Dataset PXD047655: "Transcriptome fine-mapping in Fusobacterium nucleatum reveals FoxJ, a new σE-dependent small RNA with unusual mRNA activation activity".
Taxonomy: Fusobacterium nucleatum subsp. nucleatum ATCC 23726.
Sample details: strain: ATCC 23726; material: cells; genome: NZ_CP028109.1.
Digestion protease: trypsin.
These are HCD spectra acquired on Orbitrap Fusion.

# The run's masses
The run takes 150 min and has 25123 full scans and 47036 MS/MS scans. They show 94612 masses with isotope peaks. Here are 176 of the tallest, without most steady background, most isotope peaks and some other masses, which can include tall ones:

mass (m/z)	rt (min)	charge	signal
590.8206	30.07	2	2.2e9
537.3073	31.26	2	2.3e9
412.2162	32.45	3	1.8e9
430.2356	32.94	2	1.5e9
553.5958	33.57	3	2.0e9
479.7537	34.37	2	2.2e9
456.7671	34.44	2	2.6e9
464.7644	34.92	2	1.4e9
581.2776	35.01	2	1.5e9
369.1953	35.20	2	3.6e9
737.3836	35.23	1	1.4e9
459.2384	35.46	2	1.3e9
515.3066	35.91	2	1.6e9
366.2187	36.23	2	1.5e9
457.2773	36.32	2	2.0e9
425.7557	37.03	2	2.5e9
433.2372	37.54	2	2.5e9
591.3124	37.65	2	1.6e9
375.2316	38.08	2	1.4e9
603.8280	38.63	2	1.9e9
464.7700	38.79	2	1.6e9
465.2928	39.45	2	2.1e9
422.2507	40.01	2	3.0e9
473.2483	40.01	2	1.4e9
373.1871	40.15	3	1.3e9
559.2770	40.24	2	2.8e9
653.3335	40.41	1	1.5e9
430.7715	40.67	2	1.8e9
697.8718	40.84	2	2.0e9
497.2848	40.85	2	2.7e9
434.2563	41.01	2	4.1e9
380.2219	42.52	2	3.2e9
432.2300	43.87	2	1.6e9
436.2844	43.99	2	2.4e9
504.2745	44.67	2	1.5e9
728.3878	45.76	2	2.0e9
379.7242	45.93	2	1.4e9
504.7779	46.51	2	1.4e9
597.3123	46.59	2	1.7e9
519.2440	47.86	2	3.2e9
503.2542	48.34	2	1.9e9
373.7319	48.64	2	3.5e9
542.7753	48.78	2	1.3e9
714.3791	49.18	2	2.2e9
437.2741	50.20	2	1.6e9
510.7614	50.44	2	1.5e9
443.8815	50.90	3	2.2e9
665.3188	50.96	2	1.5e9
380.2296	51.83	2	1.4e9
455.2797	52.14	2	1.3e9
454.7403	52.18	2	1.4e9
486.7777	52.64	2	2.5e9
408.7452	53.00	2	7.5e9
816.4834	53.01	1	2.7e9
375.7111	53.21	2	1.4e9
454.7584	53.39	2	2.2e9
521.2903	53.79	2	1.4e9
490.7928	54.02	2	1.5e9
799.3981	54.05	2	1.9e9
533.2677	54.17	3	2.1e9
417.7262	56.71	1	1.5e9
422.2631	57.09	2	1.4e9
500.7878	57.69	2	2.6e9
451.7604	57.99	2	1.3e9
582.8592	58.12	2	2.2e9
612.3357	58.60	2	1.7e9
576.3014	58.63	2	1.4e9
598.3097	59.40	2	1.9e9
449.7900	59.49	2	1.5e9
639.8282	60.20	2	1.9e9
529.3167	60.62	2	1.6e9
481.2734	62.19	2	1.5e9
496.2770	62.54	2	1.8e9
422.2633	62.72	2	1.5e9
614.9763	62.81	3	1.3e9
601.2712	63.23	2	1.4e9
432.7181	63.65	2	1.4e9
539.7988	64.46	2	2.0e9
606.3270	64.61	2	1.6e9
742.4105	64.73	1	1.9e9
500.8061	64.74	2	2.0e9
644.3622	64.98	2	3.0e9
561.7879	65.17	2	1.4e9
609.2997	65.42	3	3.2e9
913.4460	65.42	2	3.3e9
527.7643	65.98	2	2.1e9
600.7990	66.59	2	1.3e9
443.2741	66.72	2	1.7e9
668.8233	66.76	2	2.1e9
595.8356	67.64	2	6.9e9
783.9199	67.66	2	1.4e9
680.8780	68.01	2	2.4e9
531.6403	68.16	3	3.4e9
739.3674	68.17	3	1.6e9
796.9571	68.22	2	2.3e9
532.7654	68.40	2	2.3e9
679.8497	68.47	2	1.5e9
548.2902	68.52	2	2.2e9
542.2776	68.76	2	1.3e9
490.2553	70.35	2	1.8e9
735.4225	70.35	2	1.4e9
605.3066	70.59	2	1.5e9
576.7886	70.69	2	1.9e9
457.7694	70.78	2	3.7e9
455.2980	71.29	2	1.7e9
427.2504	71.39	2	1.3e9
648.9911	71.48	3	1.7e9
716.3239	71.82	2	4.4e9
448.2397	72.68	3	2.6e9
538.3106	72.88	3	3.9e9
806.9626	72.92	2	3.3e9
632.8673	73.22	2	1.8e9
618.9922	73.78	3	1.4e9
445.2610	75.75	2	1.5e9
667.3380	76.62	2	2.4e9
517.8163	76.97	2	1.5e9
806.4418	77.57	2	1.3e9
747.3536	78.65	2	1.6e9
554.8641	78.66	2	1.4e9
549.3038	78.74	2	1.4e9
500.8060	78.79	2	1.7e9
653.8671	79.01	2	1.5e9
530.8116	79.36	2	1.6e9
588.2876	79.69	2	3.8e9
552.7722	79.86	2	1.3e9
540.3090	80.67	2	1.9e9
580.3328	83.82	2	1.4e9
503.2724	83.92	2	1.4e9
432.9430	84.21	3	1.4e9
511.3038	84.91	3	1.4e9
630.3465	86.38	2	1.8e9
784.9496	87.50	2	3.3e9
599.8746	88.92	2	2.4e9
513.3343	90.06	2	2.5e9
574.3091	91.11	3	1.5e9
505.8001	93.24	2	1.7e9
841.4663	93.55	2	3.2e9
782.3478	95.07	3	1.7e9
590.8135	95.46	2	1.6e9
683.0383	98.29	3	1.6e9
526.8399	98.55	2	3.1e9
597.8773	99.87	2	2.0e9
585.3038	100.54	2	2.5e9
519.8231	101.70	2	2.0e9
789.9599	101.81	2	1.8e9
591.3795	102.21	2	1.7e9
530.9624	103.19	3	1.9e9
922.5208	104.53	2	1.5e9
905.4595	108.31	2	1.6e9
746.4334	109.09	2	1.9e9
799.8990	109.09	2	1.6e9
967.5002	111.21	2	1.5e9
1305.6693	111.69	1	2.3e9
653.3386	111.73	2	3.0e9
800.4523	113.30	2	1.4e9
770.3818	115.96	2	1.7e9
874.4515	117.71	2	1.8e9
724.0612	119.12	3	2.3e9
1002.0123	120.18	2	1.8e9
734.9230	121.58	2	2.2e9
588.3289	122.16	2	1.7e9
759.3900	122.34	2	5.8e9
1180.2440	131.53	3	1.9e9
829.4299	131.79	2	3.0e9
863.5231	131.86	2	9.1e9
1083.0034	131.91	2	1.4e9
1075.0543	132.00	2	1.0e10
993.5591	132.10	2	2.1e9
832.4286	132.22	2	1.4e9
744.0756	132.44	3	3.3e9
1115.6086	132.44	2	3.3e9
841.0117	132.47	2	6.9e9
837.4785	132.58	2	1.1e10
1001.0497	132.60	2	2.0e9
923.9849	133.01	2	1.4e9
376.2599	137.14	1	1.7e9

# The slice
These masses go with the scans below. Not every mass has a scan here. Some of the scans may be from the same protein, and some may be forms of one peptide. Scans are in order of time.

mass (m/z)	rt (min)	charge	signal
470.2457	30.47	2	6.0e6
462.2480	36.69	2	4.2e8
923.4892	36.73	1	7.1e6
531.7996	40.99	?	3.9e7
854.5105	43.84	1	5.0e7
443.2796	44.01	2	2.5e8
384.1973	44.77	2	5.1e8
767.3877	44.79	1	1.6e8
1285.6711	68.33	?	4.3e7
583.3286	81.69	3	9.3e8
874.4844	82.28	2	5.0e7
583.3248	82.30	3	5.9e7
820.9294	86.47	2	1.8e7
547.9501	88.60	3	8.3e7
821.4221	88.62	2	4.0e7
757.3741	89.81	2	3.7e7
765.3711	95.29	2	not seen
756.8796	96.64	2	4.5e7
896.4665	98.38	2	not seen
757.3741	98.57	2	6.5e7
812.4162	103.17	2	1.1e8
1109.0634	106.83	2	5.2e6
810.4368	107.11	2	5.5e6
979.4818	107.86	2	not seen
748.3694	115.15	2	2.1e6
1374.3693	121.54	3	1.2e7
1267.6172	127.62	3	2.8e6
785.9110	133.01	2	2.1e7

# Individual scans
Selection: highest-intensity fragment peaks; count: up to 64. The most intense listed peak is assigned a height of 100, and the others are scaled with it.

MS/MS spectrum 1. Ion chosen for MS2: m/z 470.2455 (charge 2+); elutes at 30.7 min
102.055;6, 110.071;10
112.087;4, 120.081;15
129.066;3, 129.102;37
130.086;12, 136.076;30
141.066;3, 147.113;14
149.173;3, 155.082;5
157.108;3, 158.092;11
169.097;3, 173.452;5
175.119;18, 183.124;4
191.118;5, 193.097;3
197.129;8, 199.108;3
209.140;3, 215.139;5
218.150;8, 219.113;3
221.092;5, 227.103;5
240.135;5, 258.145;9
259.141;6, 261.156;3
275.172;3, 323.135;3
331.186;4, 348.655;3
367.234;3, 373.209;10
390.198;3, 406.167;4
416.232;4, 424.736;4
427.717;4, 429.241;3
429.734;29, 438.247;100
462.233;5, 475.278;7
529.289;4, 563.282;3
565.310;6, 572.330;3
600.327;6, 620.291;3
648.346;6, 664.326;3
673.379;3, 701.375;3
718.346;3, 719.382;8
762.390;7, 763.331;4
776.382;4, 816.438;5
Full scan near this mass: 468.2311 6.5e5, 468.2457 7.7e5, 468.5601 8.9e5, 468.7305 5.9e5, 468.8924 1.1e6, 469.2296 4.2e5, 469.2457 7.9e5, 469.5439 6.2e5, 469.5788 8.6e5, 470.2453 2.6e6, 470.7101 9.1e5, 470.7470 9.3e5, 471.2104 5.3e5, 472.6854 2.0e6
Marked peaks: 112.087 (Imm-R-NH3) | 120.081 (Imm-F) | 157.108 (y1-H2O) | 158.092 (y1-NH3) | 175.119 (y1) | 259.141 (y2-NH3) | 438.247 (p-CH4SO²⁺) | 529.289 (b5-CH4SO) | 565.310 (y5) | 600.327 (b6-CH4SO) | 648.346 (y6-CH4SO) | 664.326 (b6) | 701.375 (b7-CH4SO) | 719.382 (y7-CH4SO)
Match: RAM(ox)AFATR (0.90)

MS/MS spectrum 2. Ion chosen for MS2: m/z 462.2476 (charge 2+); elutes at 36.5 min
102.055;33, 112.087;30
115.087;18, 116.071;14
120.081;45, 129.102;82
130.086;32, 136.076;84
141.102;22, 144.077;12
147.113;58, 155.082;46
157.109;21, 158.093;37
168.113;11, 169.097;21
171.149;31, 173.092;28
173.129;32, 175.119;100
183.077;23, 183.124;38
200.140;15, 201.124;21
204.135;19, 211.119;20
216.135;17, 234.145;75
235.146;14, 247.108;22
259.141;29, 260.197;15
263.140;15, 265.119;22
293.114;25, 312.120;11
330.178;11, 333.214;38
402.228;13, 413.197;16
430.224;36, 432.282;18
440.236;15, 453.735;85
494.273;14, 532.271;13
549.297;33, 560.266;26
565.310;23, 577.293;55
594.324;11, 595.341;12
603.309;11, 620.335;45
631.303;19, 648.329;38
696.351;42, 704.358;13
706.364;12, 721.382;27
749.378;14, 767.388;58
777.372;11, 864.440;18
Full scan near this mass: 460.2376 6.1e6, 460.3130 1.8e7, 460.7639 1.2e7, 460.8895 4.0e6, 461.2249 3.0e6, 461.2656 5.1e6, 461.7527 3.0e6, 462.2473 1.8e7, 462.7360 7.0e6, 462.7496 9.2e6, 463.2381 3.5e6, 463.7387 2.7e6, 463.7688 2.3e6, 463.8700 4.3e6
Against scan 1, the neutral mass is about 16.00 Da lighter. Shared peaks include scan 1's y1 and y5. Moved by the same mass: scan 1's b6 to 648.329.
Marked peaks: 112.087 (Imm-R-NH3) | 120.081 (Imm-F) | 157.109 (y1-H2O) | 158.093 (y1-NH3) | 175.119 (y1) | 211.119 (b2-NH3) | 259.141 (y2-NH3) | 330.178 (y3-NH3) | 402.228 (a4) | 413.197 (b4-NH3) | 430.224 (b4) | 453.735 (p-NH3²⁺) | 494.273 (y4) | 549.297 (a5) | 560.266 (b5-NH3) | 565.310 (y5) | 577.293 (b5) | 620.335 (a6) | 631.303 (b6-NH3) | 648.329 (b6) | 696.351 (y6) | 721.382 (a7) | 749.378 (b7) | 767.388 (y7)
Match: RAMAFATR (0.99)

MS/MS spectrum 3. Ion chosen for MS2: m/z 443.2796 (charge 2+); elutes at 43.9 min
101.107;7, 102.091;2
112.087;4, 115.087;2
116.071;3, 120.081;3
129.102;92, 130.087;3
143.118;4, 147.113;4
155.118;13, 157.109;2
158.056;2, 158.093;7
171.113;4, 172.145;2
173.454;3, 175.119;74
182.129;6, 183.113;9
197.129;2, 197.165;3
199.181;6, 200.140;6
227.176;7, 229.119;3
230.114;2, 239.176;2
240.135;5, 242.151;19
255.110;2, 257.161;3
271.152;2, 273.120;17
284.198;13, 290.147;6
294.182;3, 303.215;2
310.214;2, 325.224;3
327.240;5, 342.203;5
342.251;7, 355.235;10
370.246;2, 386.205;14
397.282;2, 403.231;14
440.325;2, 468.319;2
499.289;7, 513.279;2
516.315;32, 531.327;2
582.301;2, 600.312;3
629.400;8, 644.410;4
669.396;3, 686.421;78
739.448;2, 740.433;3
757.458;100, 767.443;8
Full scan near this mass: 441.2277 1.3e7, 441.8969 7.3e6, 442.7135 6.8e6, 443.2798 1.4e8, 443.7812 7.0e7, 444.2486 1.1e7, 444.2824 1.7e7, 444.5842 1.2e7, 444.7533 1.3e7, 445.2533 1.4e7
Marked peaks: 101.107 (a1) | 112.087 (Imm-R-NH3) | 143.118 (int. GI-CO) | 157.109 (y1-H2O) | 158.093 (y1-NH3) | 171.113 (int. GI) | 172.145 (a2) | 175.119 (y1) | 182.129 (b2-H2O) | 183.113 (b2-NH3) | 199.181 (int. IL-CO) | 200.140 (b2) | 227.176 (int. IL) | 229.119 (int. LD) | 240.135 (b3-NH3) | 242.151 (int. AGI) | 257.161 (b3) | 273.120 (y2-NH3) | 284.198 (int. GIL) | 290.147 (y2) | 342.203 (int. LLD) | 342.251 (a4) | 355.235 (int. AGIL) | 370.246 (b4) | 386.205 (y3-NH3) | 397.282 (int. GILL) | 403.231 (y3) | 499.289 (y4-NH3) | 516.315 (y4) | 629.400 (y5) | 669.396 (y6-NH3) | 686.421 (y6) | 739.448 (y7-H2O) | 740.433 (y7-NH3) | 757.458 (y7)
Match: KAGILLDR (0.99)

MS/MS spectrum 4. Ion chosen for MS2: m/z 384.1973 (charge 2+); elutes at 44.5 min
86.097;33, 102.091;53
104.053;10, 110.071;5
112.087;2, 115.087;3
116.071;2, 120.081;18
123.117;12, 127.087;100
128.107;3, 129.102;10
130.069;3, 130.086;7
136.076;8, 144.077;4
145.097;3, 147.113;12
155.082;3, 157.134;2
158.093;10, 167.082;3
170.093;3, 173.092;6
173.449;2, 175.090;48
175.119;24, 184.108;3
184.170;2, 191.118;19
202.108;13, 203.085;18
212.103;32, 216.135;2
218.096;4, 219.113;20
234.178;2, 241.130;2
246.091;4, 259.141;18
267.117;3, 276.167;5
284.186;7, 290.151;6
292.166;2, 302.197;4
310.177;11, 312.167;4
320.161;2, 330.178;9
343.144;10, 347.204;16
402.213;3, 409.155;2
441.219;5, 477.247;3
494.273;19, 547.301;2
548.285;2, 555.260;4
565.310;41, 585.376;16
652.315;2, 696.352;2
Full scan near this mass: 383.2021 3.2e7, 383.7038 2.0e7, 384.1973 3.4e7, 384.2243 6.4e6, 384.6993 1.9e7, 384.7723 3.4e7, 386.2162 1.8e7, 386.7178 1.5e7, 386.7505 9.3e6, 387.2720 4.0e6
Against scan 2, the neutral mass is about 156.10 Da lighter. Recurring here: scan 2's y1, y4, y5 and y6.
Marked peaks: 104.053 (Imm-M) | 112.087 (Imm-R-NH3) | 120.081 (Imm-F) | 158.093 (y1-NH3) | 175.090 (a2) | 175.119 (y1) | 203.085 (b2) | 259.141 (y2-NH3) | 276.167 (y2) | 290.151 (int. AFA) | 320.161 (int. FAT) | 330.178 (y3-NH3) | 347.204 (y3) | 477.247 (y4-NH3) | 494.273 (y4) | 547.301 (y5-H2O) | 548.285 (y5-NH3) | 565.310 (y5) | 696.352 (y6)
Match: AMAFATR (0.99)

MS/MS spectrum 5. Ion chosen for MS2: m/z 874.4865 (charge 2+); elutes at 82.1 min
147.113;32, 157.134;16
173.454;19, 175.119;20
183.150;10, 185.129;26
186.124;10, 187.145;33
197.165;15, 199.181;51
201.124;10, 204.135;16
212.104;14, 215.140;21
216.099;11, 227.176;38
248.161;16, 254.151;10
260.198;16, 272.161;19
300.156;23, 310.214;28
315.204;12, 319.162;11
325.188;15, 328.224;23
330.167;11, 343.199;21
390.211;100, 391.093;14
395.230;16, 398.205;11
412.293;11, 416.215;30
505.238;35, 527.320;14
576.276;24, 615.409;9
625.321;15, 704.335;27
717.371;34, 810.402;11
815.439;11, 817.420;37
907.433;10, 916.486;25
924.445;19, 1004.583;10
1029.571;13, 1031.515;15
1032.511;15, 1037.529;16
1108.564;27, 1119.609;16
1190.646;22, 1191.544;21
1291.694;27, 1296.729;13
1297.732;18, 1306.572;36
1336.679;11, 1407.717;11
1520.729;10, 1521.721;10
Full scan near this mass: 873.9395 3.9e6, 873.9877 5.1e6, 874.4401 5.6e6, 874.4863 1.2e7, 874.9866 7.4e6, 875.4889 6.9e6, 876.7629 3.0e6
Marked peaks: 147.113 (y1) | 248.161 (y2) | 395.230 (y3) | 412.293 (b4) | 527.320 (b5) | 625.321 (y5) | 810.402 (y7) | 924.445 (y8) | 1037.529 (y9) | 1108.564 (y10) | 1336.679 (y12) | 1407.717 (y13)
Match: KVLADIALNNATEFTK (0.99)
Probably mixed in: IATGLTADC(cam)TKLELLK (2+), giving 185.129 (b2) | 260.198 (y2) | 343.199 (b4) | 615.409 (y5) | 1004.583 (y8) | 1119.609 (y9) | 1190.646 (y10) | 1291.694 (y11)

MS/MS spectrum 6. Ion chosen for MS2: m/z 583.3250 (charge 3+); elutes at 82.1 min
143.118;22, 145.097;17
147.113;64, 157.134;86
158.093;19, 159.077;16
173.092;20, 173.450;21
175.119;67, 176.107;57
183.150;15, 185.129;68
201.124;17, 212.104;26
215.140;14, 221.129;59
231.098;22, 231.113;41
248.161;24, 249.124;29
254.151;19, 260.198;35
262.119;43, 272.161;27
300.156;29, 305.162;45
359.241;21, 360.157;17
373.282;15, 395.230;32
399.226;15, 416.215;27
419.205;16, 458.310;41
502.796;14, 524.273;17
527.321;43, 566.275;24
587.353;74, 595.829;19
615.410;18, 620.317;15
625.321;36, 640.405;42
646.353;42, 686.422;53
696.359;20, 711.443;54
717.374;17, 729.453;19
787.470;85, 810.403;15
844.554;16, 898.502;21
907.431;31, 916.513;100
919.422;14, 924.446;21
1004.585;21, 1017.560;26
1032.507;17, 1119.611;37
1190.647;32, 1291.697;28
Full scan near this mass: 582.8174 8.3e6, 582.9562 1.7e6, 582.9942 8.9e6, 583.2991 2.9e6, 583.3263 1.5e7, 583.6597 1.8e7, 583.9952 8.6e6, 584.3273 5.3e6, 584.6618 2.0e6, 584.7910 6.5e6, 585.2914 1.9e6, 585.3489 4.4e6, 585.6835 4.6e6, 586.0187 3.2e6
The same neutral mass as scan 5, in a different charge state and at about the same time. Recurring here: scan 5's b5, y1, y2, y3, y5, y7 and y8.
Marked peaks: 147.113 (y1) | 248.161 (y2) | 395.230 (y3) | 524.273 (y4) | 527.321 (b5) | 625.321 (y5) | 640.405 (b6) | 696.359 (y6) | 711.443 (b7) | 810.403 (y7) | 924.446 (y8)
Match: KVLADIALNNATEFTK (0.99)
Probably mixed in: IATGLTADC(cam)TKLELLK (3+), giving 185.129 (b2) | 260.198 (y2) | 373.282 (y3) | 615.410 (y5) | 844.554 (y7) | 1004.585 (y8) | 1119.611 (y9) | 1190.647 (y10) | 1291.697 (y11)

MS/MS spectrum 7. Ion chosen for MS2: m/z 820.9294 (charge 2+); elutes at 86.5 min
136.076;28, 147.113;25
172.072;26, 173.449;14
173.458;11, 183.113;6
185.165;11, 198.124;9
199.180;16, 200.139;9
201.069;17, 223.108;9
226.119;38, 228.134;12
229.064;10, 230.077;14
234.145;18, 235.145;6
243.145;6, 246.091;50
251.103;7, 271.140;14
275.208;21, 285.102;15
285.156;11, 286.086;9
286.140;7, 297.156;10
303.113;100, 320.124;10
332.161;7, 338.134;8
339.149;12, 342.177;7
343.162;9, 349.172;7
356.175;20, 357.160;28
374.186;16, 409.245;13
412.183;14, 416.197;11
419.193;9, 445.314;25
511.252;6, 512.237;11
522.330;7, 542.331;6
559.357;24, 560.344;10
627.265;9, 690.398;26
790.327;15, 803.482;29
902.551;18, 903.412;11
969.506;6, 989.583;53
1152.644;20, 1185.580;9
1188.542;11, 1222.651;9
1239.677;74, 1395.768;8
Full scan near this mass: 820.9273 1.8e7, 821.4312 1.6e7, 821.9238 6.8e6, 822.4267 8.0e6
Marked peaks: 136.076 (Imm-Y) | 147.113 (y1) | 172.072 (int. NG) | 223.108 (int. SY-CO) | 229.064 (b2-NH3) | 246.091 (b2) | 251.103 (int. SY) | 271.140 (int. NGV) | 275.208 (y2) | 285.102 (b3-H2O) | 285.156 (int. NGL) | 286.086 (b3-NH3) | 303.113 (b3) | 320.124 (int. SYS-H2O) | 338.134 (int. SYS) | 416.197 (int. LMNG) | 445.314 (y4) | 542.331 (y5-NH3) | 559.357 (y5) | 690.398 (y6) | 803.482 (y7) | 902.551 (y8) | 989.583 (y9) | 1152.644 (y10) | 1222.651 (y11-NH3) | 1239.677 (y11) | 1395.768 (y13)
Match: MNGVSYSVLMNGLKK (0.99)
Probably mixed in: IIPQADVLYDYDSK (2+), giving 234.145 (y2) | 349.172 (y3) | 512.237 (y4) | 627.265 (y5) | 790.327 (y6) | 903.412 (y7) | 1188.542 (y10)

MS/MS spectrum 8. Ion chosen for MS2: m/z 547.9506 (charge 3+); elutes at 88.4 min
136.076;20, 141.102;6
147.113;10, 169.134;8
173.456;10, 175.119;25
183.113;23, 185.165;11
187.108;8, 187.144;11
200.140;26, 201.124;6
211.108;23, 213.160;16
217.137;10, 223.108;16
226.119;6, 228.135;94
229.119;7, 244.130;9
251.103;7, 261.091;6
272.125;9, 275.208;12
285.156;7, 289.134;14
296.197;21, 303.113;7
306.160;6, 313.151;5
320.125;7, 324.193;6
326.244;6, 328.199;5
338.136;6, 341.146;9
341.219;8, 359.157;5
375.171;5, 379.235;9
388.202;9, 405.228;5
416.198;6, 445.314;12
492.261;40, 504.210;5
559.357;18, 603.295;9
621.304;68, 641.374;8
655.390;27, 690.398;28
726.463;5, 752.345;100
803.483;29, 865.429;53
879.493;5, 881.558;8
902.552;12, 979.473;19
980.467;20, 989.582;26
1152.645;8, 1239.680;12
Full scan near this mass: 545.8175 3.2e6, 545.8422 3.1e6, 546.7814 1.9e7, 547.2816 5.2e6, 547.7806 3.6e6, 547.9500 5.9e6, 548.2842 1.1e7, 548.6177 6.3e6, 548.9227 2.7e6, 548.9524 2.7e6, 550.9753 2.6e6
Against scan 7, the neutral mass is about 0.99 Da heavier. Shared peaks include scan 7's y4, y5, y6, y7, y8, y9, y10 and y11.
Marked peaks: 136.076 (Imm-Y) | 147.113 (y1) | 275.208 (y2) | 445.314 (y4) | 559.357 (y5) | 690.398 (y6) | 803.483 (y7) | 902.552 (y8) | 989.582 (y9) | 1152.645 (y10) | 1239.680 (y11)
Match: MN(deam)GVSYSVLMNGLKK (0.85); else none of these (0.15)

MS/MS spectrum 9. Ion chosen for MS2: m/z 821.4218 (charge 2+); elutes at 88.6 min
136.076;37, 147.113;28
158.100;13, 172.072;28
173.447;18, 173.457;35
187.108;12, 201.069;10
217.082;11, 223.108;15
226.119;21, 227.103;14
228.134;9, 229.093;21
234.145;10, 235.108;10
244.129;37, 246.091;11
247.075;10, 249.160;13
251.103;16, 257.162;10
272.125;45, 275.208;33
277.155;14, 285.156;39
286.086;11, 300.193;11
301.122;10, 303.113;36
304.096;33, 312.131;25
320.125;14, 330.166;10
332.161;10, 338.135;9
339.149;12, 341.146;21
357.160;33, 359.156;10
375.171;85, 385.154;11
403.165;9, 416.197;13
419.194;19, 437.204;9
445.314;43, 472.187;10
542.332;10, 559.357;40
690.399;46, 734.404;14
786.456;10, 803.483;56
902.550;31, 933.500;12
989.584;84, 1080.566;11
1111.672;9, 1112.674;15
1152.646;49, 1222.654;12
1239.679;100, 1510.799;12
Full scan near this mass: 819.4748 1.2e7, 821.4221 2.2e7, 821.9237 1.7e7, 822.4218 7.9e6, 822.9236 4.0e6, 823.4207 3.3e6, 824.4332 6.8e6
Same neutral mass as scan 8, in a different charge state and at about the same time. Shared peaks include scan 8's y4, y5, y6, y7, y8, y9, y10 and y11.
Marked peaks: 136.076 (Imm-Y) | 147.113 (y1) | 172.072 (int. NG) | 187.108 (int. VS) | 223.108 (int. SY-CO) | 226.119 (int. GVS-H2O) | 244.129 (int. GVS) | 246.091 (int. MN) | 247.075 (b2) | 251.103 (int. SY) | 272.125 (int. N(deam)GV) | 275.208 (y2) | 285.156 (int. NGL) | 286.086 (b3-H2O) | 300.193 (int. SVL) | 303.113 (int. MNG) | 304.096 (b3) | 320.125 (int. SYS-H2O) | 338.135 (int. SYS) | 359.156 (int. N(deam)GVS) | 375.171 (a4) | 385.154 (b4-H2O) | 403.165 (b4) | 416.197 (int. LMNG) | 437.204 (int. VSYS) | 445.314 (y4) | 472.187 (b5-H2O) | 542.332 (y5-NH3) | 559.357 (y5) | 690.399 (y6) | 786.456 (y7-NH3) | 803.483 (y7) | 902.550 (y8) | 989.584 (y9) | 1152.646 (y10) | 1222.654 (y11-NH3) | 1239.679 (y11) | 1510.799 (y14)
Match: MN(deam)GVSYSVLMNGLKK (0.98)

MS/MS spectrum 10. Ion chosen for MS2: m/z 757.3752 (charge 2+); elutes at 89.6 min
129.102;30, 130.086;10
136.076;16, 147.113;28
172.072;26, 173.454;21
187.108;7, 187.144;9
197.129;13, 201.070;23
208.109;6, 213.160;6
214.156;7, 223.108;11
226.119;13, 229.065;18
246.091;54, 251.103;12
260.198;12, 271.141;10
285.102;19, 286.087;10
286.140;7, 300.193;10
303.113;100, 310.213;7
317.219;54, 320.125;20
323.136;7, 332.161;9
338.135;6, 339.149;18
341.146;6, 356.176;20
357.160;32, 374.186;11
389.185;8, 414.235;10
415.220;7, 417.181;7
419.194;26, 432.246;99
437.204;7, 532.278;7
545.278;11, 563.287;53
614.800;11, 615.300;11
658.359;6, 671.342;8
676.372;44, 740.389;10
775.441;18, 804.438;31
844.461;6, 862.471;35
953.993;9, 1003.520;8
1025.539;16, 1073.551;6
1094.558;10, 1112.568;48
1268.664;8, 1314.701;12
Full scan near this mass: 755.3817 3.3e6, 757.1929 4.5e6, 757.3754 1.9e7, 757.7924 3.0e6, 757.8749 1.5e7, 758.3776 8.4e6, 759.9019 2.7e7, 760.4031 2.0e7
Relative to scan 7, the neutral mass is about 127.11 Da lighter. Shared peaks include that scan's b2, b3 and y1. Shifted by that mass: scan 7's y5 to 432.246 (y4 here), y6 to 563.287 (y5 here), y7 to 676.372 (y6 here), y8 to 775.441 (y7 here), y9 to 862.471 (y8 here).
Marked peaks: 129.102 (y1-H2O) | 130.086 (y1-NH3) | 136.076 (Imm-Y) | 147.113 (y1) | 172.072 (int. NG) | 187.108 (int. VS) | 213.160 (int. VL) | 223.108 (int. SY-CO) | 229.065 (b2-NH3) | 246.091 (b2) | 251.103 (int. SY) | 260.198 (y2) | 271.141 (int. NGV) | 285.102 (b3-H2O) | 286.087 (b3-NH3) | 286.140 (int. N(deam)GL) | 300.193 (y3-NH3) | 303.113 (b3) | 317.219 (y3) | 320.125 (int. SYS-H2O) | 338.135 (int. SYS) | 414.235 (y4-H2O) | 415.220 (y4-NH3) | 417.181 (int. LMN(deam)G) | 432.246 (y4) | 437.204 (int. VSYS) | 563.287 (y5) | 676.372 (y6) | 775.441 (y7) | 844.461 (y8-H2O) | 862.471 (y8) | 1025.539 (y9) | 1094.558 (y10-H2O) | 1112.568 (y10) | 1268.664 (y12)
Match: MNGVSYSVLMN(deam)GLK (0.99)

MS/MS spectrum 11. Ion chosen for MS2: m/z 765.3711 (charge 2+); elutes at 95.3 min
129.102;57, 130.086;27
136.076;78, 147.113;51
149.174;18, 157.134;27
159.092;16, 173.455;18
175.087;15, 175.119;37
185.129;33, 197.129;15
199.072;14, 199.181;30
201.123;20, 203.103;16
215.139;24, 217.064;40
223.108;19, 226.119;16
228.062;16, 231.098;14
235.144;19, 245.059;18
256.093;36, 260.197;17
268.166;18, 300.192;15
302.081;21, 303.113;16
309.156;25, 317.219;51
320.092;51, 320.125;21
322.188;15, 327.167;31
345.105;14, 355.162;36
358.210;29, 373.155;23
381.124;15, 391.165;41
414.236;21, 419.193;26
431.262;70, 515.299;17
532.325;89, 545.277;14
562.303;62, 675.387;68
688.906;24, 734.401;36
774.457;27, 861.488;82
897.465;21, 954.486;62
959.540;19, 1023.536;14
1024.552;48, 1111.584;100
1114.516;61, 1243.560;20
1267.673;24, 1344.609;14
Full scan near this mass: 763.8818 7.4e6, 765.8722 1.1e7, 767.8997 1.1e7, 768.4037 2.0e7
Relative to scan 10, the neutral mass is about 15.99 Da heavier. The peaks in common include that scan's y1, y2 and y3.
Marked peaks: 129.102 (y1-H2O) | 130.086 (y1-NH3) | 136.076 (Imm-Y) | 147.113 (y1) | 199.072 (b2-CH4SO) | 245.059 (b2-H2O) | 256.093 (b3-CH4SO) | 260.197 (y2) | 300.192 (y3-NH3) | 302.081 (b3-H2O) | 303.113 (int. MNG) | 317.219 (y3) | 320.092 (b3) | 355.162 (b4-CH4SO) | 414.236 (y4-NH3) | 431.262 (y4) | 545.277 (y5-NH3) | 562.303 (y5) | 675.387 (y6) | 774.457 (y7) | 861.488 (y8) | 1024.552 (y9) | 1111.584 (y10) | 1267.673 (y12)
Match: M(ox)N(deam)GVSYSVLMNGLK (0.99)

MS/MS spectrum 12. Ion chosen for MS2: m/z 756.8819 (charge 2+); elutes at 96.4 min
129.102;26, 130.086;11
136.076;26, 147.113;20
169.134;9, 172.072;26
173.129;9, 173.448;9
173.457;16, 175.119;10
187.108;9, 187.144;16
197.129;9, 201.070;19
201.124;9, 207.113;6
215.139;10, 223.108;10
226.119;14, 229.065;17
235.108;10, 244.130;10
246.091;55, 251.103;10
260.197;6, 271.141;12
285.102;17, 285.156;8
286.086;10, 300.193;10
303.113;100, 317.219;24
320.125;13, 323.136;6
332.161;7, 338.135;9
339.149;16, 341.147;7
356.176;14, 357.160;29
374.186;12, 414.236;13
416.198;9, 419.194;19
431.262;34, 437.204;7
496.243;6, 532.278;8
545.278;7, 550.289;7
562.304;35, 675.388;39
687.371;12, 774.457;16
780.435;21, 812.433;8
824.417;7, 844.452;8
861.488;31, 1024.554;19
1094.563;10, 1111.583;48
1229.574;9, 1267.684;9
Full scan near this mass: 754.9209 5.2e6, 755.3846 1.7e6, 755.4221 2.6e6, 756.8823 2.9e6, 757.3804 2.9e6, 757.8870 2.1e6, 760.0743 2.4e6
Against scan 10, the neutral mass is about 0.99 Da lighter. The peaks in common include scan 10's b2, b3, y1, y2 and y3. Shifted by that mass: scan 10's y4 to 431.262, y5 to 562.304, y6 to 675.388, y7 to 774.457, y8 to 861.488.
Marked peaks: 129.102 (y1-H2O) | 130.086 (y1-NH3) | 136.076 (Imm-Y) | 147.113 (y1) | 172.072 (int. NG) | 187.108 (int. VS) | 223.108 (int. SY-CO) | 226.119 (int. GVS-H2O) | 229.065 (b2-NH3) | 244.130 (int. GVS) | 246.091 (b2) | 251.103 (int. SY) | 260.197 (y2) | 271.141 (int. NGV) | 285.102 (b3-H2O) | 285.156 (int. NGL) | 286.086 (b3-NH3) | 300.193 (y3-NH3) | 303.113 (b3) | 317.219 (y3) | 320.125 (int. SYS-H2O) | 338.135 (int. SYS) | 414.236 (y4-NH3) | 416.198 (int. LMNG) | 431.262 (y4) | 437.204 (int. VSYS) | 545.278 (y5-NH3) | 562.304 (y5) | 675.388 (y6) | 774.457 (y7) | 861.488 (y8) | 1024.554 (y9) | 1094.563 (y10-NH3) | 1111.583 (y10) | 1267.684 (y12)
Match: MNGVSYSVLMNGLK (0.99)

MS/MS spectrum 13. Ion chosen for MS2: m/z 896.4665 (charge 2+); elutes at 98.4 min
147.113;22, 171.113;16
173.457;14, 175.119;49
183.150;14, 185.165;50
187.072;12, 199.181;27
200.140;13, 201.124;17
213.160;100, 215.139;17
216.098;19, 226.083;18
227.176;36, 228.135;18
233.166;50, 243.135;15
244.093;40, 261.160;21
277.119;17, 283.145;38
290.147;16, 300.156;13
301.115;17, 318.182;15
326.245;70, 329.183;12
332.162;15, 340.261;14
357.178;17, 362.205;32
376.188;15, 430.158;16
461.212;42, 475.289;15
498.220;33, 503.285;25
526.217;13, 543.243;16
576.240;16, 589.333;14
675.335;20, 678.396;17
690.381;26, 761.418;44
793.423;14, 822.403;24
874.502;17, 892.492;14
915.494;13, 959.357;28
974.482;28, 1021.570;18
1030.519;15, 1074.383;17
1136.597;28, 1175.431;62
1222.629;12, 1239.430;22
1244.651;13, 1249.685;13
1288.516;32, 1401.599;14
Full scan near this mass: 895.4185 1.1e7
Marked peaks: 147.113 (y1) | 171.113 (b2) | 300.156 (b3) | 362.205 (y3) | 475.289 (y4) | 526.217 (b5-NH3) | 543.243 (b5) | 589.333 (y5) | 690.381 (y6) | 761.418 (y7) | 874.502 (y8) | 1021.570 (y9) | 1136.597 (y10) | 1249.685 (y11)
Match: IGENEIDFIATNINTK (0.90)
Probably mixed in: VSYFENDIFGDGGLEK (2+), giving 503.285 (y5) | 675.335 (y7) | 822.403 (y8) | 1401.599 (b13)

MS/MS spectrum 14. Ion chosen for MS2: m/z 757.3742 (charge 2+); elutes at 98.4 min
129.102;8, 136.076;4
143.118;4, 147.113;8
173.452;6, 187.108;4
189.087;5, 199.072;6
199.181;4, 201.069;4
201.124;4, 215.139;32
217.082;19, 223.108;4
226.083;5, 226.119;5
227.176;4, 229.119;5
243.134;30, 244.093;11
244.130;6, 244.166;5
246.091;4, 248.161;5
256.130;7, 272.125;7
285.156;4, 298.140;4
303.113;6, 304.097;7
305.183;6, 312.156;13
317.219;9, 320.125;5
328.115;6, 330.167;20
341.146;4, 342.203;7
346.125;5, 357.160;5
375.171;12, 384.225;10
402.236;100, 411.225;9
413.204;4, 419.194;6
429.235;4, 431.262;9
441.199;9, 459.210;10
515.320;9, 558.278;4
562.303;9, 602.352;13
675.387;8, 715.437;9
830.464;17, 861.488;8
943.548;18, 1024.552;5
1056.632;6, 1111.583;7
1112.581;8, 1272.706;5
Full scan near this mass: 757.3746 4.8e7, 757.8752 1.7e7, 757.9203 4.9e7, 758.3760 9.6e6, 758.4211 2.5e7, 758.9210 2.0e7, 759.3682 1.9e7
Compared with scan 12, the neutral mass is about 0.98 Da heavier. Shared peaks include scan 12's y1, y3, y4, y5, y6, y8, y9 and y10. Moved by the same mass: that scan's b3 to 304.097.
Marked peaks: 129.102 (y1-H2O) | 136.076 (Imm-Y) | 147.113 (y1) | 304.097 (b3) | 317.219 (y3) | 431.262 (y4) | 562.303 (y5) | 675.387 (y6) | 861.488 (y8) | 1024.552 (y9) | 1111.583 (y10) | 1112.581 (y10 13C)
Match: MN(deam)GVSYSVLMNGLK (0.80); else none of these (0.20)

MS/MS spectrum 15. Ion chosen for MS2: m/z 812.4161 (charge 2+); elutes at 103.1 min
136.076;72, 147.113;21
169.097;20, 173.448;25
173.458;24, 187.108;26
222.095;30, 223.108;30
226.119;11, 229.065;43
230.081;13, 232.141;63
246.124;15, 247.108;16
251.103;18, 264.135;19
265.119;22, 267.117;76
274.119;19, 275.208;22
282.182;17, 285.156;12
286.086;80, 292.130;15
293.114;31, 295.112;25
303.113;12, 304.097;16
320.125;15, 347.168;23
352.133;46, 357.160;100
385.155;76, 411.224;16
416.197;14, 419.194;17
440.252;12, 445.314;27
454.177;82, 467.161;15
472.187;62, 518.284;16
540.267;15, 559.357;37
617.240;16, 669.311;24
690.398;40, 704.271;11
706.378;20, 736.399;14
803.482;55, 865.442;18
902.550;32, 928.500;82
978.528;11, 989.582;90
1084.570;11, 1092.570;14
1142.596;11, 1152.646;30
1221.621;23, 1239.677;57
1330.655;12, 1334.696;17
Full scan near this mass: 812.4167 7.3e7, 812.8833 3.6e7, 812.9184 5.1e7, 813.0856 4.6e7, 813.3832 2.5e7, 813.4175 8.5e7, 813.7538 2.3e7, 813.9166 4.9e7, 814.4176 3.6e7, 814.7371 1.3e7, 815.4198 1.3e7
Relative to scan 7, the neutral mass is about 17.03 Da lighter. Recurring here: scan 7's y4, y5, y6, y7, y8, y9, y10 and y11. Moved by the same mass: scan 7's b2 to 229.065, b3 to 286.086.
Marked peaks: 136.076 (Imm-Y) | 147.113 (y1) | 169.097 (int. VS-H2O) | 187.108 (int. VS) | 223.108 (int. SY-CO) | 229.065 (b2) | 251.103 (int. SY) | 275.208 (y2) | 285.156 (int. NGL) | 286.086 (b3) | 303.113 (int. MNG) | 357.160 (a4) | 385.155 (b4) | 416.197 (int. LMNG) | 445.314 (y4) | 454.177 (b5-H2O) | 472.187 (b5) | 559.357 (y5) | 617.240 (b6-H2O) | 690.398 (y6) | 704.271 (b7-H2O) | 803.482 (y7) | 902.550 (y8) | 989.582 (y9) | 1152.646 (y10) | 1239.677 (y11)
Match: MN(-nh3)GVSYSVLMNGLKK (0.70); else none of these (0.30)

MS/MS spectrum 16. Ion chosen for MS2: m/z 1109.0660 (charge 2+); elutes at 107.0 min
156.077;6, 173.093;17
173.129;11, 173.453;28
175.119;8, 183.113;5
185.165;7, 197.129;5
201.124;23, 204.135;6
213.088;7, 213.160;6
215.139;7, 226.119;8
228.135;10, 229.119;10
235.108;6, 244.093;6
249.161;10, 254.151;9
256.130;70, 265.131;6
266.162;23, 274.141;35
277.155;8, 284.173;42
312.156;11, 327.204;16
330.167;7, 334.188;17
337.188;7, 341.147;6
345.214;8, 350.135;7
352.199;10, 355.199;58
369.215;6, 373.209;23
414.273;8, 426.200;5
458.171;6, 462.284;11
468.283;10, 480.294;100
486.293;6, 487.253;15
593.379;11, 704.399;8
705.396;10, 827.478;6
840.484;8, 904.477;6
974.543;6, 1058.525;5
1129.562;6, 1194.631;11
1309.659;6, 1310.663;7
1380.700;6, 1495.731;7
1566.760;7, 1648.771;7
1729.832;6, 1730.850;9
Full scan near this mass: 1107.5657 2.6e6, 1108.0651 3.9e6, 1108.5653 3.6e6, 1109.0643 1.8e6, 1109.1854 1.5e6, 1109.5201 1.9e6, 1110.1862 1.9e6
Marked peaks: no assignments
Match: no reliable match
A peptide near this m/z would explain some peaks: TATVIYADANGYFSFIPVHK (2+), giving 173.093 (b2) | 274.141 (b3) | 284.173 (y2) | 373.209 (b4) | 480.294 (y4) | 486.293 (b5) | 593.379 (y5) | 827.478 (y7) | 974.543 (y8) | 1194.631 (y10)

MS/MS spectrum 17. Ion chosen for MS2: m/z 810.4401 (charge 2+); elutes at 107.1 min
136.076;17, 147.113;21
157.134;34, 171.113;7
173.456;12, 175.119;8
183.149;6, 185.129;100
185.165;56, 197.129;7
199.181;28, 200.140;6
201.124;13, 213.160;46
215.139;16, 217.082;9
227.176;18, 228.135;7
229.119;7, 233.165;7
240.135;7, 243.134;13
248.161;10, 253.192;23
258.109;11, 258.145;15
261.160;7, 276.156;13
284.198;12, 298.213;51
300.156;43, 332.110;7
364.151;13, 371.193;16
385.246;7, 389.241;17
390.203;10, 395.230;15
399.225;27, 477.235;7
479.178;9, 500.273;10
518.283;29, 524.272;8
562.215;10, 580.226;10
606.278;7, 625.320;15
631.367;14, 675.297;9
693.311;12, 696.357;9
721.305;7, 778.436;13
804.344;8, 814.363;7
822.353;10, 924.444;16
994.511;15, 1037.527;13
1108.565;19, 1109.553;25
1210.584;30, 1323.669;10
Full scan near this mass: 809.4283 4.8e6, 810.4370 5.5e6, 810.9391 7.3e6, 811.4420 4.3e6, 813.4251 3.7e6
Relative to scan 6, this peptide measures about 128.09 Da lighter. The peaks in common include scan 6's y1, y2, y3, y4, y5, y6 and y8. Moved by the same mass: that scan's b5 to 399.225 (b4 here).
Marked peaks: 147.113 (y1) | 185.165 (a2) | 213.160 (b2) | 248.161 (y2) | 284.198 (b3) | 300.156 (int. LAD) | 371.193 (int. ADIA) | 395.230 (y3) | 399.225 (b4) | 524.272 (y4) | 625.320 (y5) | 696.357 (y6) | 924.444 (y8) | 1037.527 (y9) | 1108.565 (y10)
Match: VLADIALNNATEFTK (0.99)
Probably mixed in: LALLTDSEFIEIEK (2+), giving 185.129 (b2) | 276.156 (y2) | 298.213 (b3) | 389.241 (y3) | 518.283 (y4) | 631.367 (y5) | 778.436 (y6) | 994.511 (y8) | 1210.584 (y10) | 1323.669 (y11)

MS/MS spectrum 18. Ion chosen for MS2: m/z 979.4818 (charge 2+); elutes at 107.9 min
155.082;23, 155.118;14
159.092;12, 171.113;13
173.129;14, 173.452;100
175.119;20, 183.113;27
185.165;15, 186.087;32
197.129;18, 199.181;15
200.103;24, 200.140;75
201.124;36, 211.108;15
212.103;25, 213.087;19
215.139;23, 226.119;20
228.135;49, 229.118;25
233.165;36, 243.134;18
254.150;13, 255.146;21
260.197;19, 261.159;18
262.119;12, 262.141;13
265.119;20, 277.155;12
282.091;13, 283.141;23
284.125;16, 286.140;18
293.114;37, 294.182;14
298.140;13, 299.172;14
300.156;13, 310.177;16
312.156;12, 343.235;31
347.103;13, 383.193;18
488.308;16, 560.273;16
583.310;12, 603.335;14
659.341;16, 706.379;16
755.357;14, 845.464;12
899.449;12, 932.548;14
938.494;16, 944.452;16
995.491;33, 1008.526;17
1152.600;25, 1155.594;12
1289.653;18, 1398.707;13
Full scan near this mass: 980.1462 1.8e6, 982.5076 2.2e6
Marked peaks: 200.140 (a2) | 211.108 (b2-NH3) | 228.135 (b2) | 262.141 (y2) | 298.140 (b3-NH3) | 488.308 (y4) | 603.335 (y5) | 845.464 (y7) | 1008.526 (y8) | 1155.594 (y9)
Match: NLSSAENSFYELDLLDK (0.90)

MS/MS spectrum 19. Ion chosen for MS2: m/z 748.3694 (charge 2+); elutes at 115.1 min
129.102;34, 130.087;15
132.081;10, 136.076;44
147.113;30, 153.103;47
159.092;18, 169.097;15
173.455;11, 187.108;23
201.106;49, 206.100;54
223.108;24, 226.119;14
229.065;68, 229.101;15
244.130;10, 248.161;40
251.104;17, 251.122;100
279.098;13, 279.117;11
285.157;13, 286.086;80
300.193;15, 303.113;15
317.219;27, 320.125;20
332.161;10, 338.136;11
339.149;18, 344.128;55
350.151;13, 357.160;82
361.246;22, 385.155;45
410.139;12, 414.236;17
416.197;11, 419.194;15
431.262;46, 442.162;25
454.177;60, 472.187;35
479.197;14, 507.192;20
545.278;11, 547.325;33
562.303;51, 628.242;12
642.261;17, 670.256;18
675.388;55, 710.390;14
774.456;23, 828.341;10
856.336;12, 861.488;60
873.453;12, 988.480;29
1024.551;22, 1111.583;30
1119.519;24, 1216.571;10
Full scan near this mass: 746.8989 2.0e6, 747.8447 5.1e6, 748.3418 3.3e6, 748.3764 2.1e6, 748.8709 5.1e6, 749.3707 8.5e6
Against scan 12, the neutral mass is about 17.02 Da lighter. Shared peaks include that scan's y3, y4, y5, y6, y7, y8, y9 and y10. Shifted by that mass: that scan's b2 to 229.065, b3 to 286.086.
Marked peaks: 129.102 (y1-H2O) | 130.087 (y1-NH3) | 136.076 (Imm-Y) | 147.113 (y1) | 169.097 (int. VS-H2O) | 187.108 (int. VS) | 223.108 (int. SY-CO) | 226.119 (int. GVS-H2O) | 229.065 (b2) | 244.130 (int. GVS) | 251.104 (int. SY) | 285.157 (int. NGL) | 286.086 (b3) | 300.193 (y3-NH3) | 303.113 (int. MNG) | 317.219 (y3) | 320.125 (int. SYS-H2O) | 338.136 (int. SYS) | 357.160 (a4) | 385.155 (b4) | 414.236 (y4-NH3) | 416.197 (int. LMNG) | 431.262 (y4) | 454.177 (b5-H2O) | 472.187 (b5) | 545.278 (y5-NH3) | 562.303 (y5) | 675.388 (y6) | 774.456 (y7) | 861.488 (y8) | 1024.551 (y9) | 1111.583 (y10)
Match: MN(-nh3)GVSYSVLMNGLK (0.70); else none of these (0.30)

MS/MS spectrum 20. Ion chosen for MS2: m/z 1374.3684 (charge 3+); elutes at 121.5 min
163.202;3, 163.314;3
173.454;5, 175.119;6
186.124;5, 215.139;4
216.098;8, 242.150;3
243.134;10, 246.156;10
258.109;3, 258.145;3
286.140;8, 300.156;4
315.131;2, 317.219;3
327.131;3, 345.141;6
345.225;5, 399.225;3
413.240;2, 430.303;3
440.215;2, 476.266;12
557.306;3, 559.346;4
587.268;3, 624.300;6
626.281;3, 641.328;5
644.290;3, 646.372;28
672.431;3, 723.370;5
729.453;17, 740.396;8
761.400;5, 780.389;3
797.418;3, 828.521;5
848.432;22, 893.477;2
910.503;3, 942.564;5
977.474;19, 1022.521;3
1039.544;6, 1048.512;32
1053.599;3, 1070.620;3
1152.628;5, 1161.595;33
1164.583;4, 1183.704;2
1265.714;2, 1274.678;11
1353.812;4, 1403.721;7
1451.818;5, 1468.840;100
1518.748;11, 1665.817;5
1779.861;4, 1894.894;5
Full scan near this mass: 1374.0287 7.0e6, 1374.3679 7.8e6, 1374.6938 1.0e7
Marked peaks: no assignments
Match: no confident match

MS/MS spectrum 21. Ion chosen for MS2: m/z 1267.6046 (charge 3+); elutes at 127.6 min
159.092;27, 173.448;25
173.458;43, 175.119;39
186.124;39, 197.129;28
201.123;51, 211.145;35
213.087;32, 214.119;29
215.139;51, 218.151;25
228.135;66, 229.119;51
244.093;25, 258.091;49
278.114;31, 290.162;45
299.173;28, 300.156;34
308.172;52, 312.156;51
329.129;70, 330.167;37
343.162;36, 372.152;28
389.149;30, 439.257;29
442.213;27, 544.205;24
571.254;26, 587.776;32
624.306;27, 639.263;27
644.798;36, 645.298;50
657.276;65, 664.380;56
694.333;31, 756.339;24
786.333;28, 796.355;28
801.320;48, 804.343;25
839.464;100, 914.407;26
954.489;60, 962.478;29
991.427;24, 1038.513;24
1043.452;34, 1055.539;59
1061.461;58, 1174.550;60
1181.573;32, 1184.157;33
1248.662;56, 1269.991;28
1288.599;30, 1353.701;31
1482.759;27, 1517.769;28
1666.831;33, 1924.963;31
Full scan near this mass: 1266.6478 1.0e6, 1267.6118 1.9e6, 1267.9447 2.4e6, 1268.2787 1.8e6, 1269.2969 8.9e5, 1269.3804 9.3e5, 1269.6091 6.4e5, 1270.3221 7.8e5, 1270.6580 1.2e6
Marked peaks: no assignments
Match: unassigned

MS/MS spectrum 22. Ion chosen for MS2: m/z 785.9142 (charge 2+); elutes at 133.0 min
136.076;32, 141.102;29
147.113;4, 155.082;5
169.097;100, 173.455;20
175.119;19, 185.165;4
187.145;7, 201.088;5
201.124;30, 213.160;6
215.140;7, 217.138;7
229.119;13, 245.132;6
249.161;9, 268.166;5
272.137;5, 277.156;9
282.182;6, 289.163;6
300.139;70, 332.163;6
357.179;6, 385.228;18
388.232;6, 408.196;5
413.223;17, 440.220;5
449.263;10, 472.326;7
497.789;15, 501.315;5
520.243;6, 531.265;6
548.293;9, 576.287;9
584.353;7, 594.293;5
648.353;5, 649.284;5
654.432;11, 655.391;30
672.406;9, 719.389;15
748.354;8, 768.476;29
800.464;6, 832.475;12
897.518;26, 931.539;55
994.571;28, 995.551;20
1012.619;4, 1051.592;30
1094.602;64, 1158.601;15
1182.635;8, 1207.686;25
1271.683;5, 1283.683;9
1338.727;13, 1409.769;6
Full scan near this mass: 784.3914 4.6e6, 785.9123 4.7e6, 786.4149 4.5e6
Marked peaks: no assignments
Match: none found
A peptide near this m/z would explain some peaks: DLYGAEVIVITMGPPQAEAILR (3+), giving 175.119 (y1) | 229.119 (b2) | 472.326 (y4) | 520.243 (b5) | 649.284 (b6) | 672.406 (y6) | 748.354 (b7) | 800.464 (y7) | 897.518 (y8) | 994.571 (y9) | 1051.592 (y10) | 1182.635 (y11) | 1283.683 (y12)

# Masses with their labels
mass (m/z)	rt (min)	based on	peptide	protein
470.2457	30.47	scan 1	RAM(ox)AFATR	rplT
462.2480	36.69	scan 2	RAMAFATR	rplT
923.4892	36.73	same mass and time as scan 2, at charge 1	RAMAFATR	rplT
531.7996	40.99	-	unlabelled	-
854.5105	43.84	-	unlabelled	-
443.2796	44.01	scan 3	KAGILLDR	rplT
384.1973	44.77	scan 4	AMAFATR	rplT
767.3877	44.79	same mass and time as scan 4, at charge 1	AMAFATR	rplT
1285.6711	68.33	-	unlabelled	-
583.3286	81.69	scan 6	KVLADIALNNATEFTK	rplT
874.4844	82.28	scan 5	KVLADIALNNATEFTK	rplT
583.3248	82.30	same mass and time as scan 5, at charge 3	KVLADIALNNATEFTK	rplT
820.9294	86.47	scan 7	MNGVSYSVLMNGLKK	rplT
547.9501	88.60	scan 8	MN(deam)GVSYSVLMNGLKK	rplT
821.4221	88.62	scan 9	MN(deam)GVSYSVLMNGLKK	rplT
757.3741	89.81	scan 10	MNGVSYSVLMN(deam)GLK	rplT
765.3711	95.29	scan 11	M(ox)N(deam)GVSYSVLMNGLK	rplT
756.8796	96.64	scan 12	MNGVSYSVLMNGLK	rplT
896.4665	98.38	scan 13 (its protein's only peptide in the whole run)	IGENEIDFIATNINTK	ATPase (D5RAT0) (rests on one peptide)
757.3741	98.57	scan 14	MN(deam)GVSYSVLMNGLK (uncertain)	rplT, if the peptide is right
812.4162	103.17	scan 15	MN(-nh3)GVSYSVLMNGLKK (uncertain)	rplT, if the peptide is right
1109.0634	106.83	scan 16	unlabelled	-
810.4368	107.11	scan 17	VLADIALNNATEFTK	rplT
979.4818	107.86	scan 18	NLSSAENSFYELDLLDK	Uncharacterized protein (D5REG5)
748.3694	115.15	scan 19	MN(-nh3)GVSYSVLMNGLK (uncertain)	rplT, if the peptide is right
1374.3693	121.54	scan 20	unlabelled	-
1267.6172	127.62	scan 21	unlabelled	-
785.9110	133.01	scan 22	unlabelled	-

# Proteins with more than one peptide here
- Scans 1, 2, 3, 4, 5, 6, 7, 8, 9, 10, 11, 12 and 17: 7 peptides of Large ribosomal subunit protein bL20 (rplT, Q8RGH2). These scans cover residues 40-47 and 70-107 of its 116 residues. Scans 14, 15 and 19 may belong here too.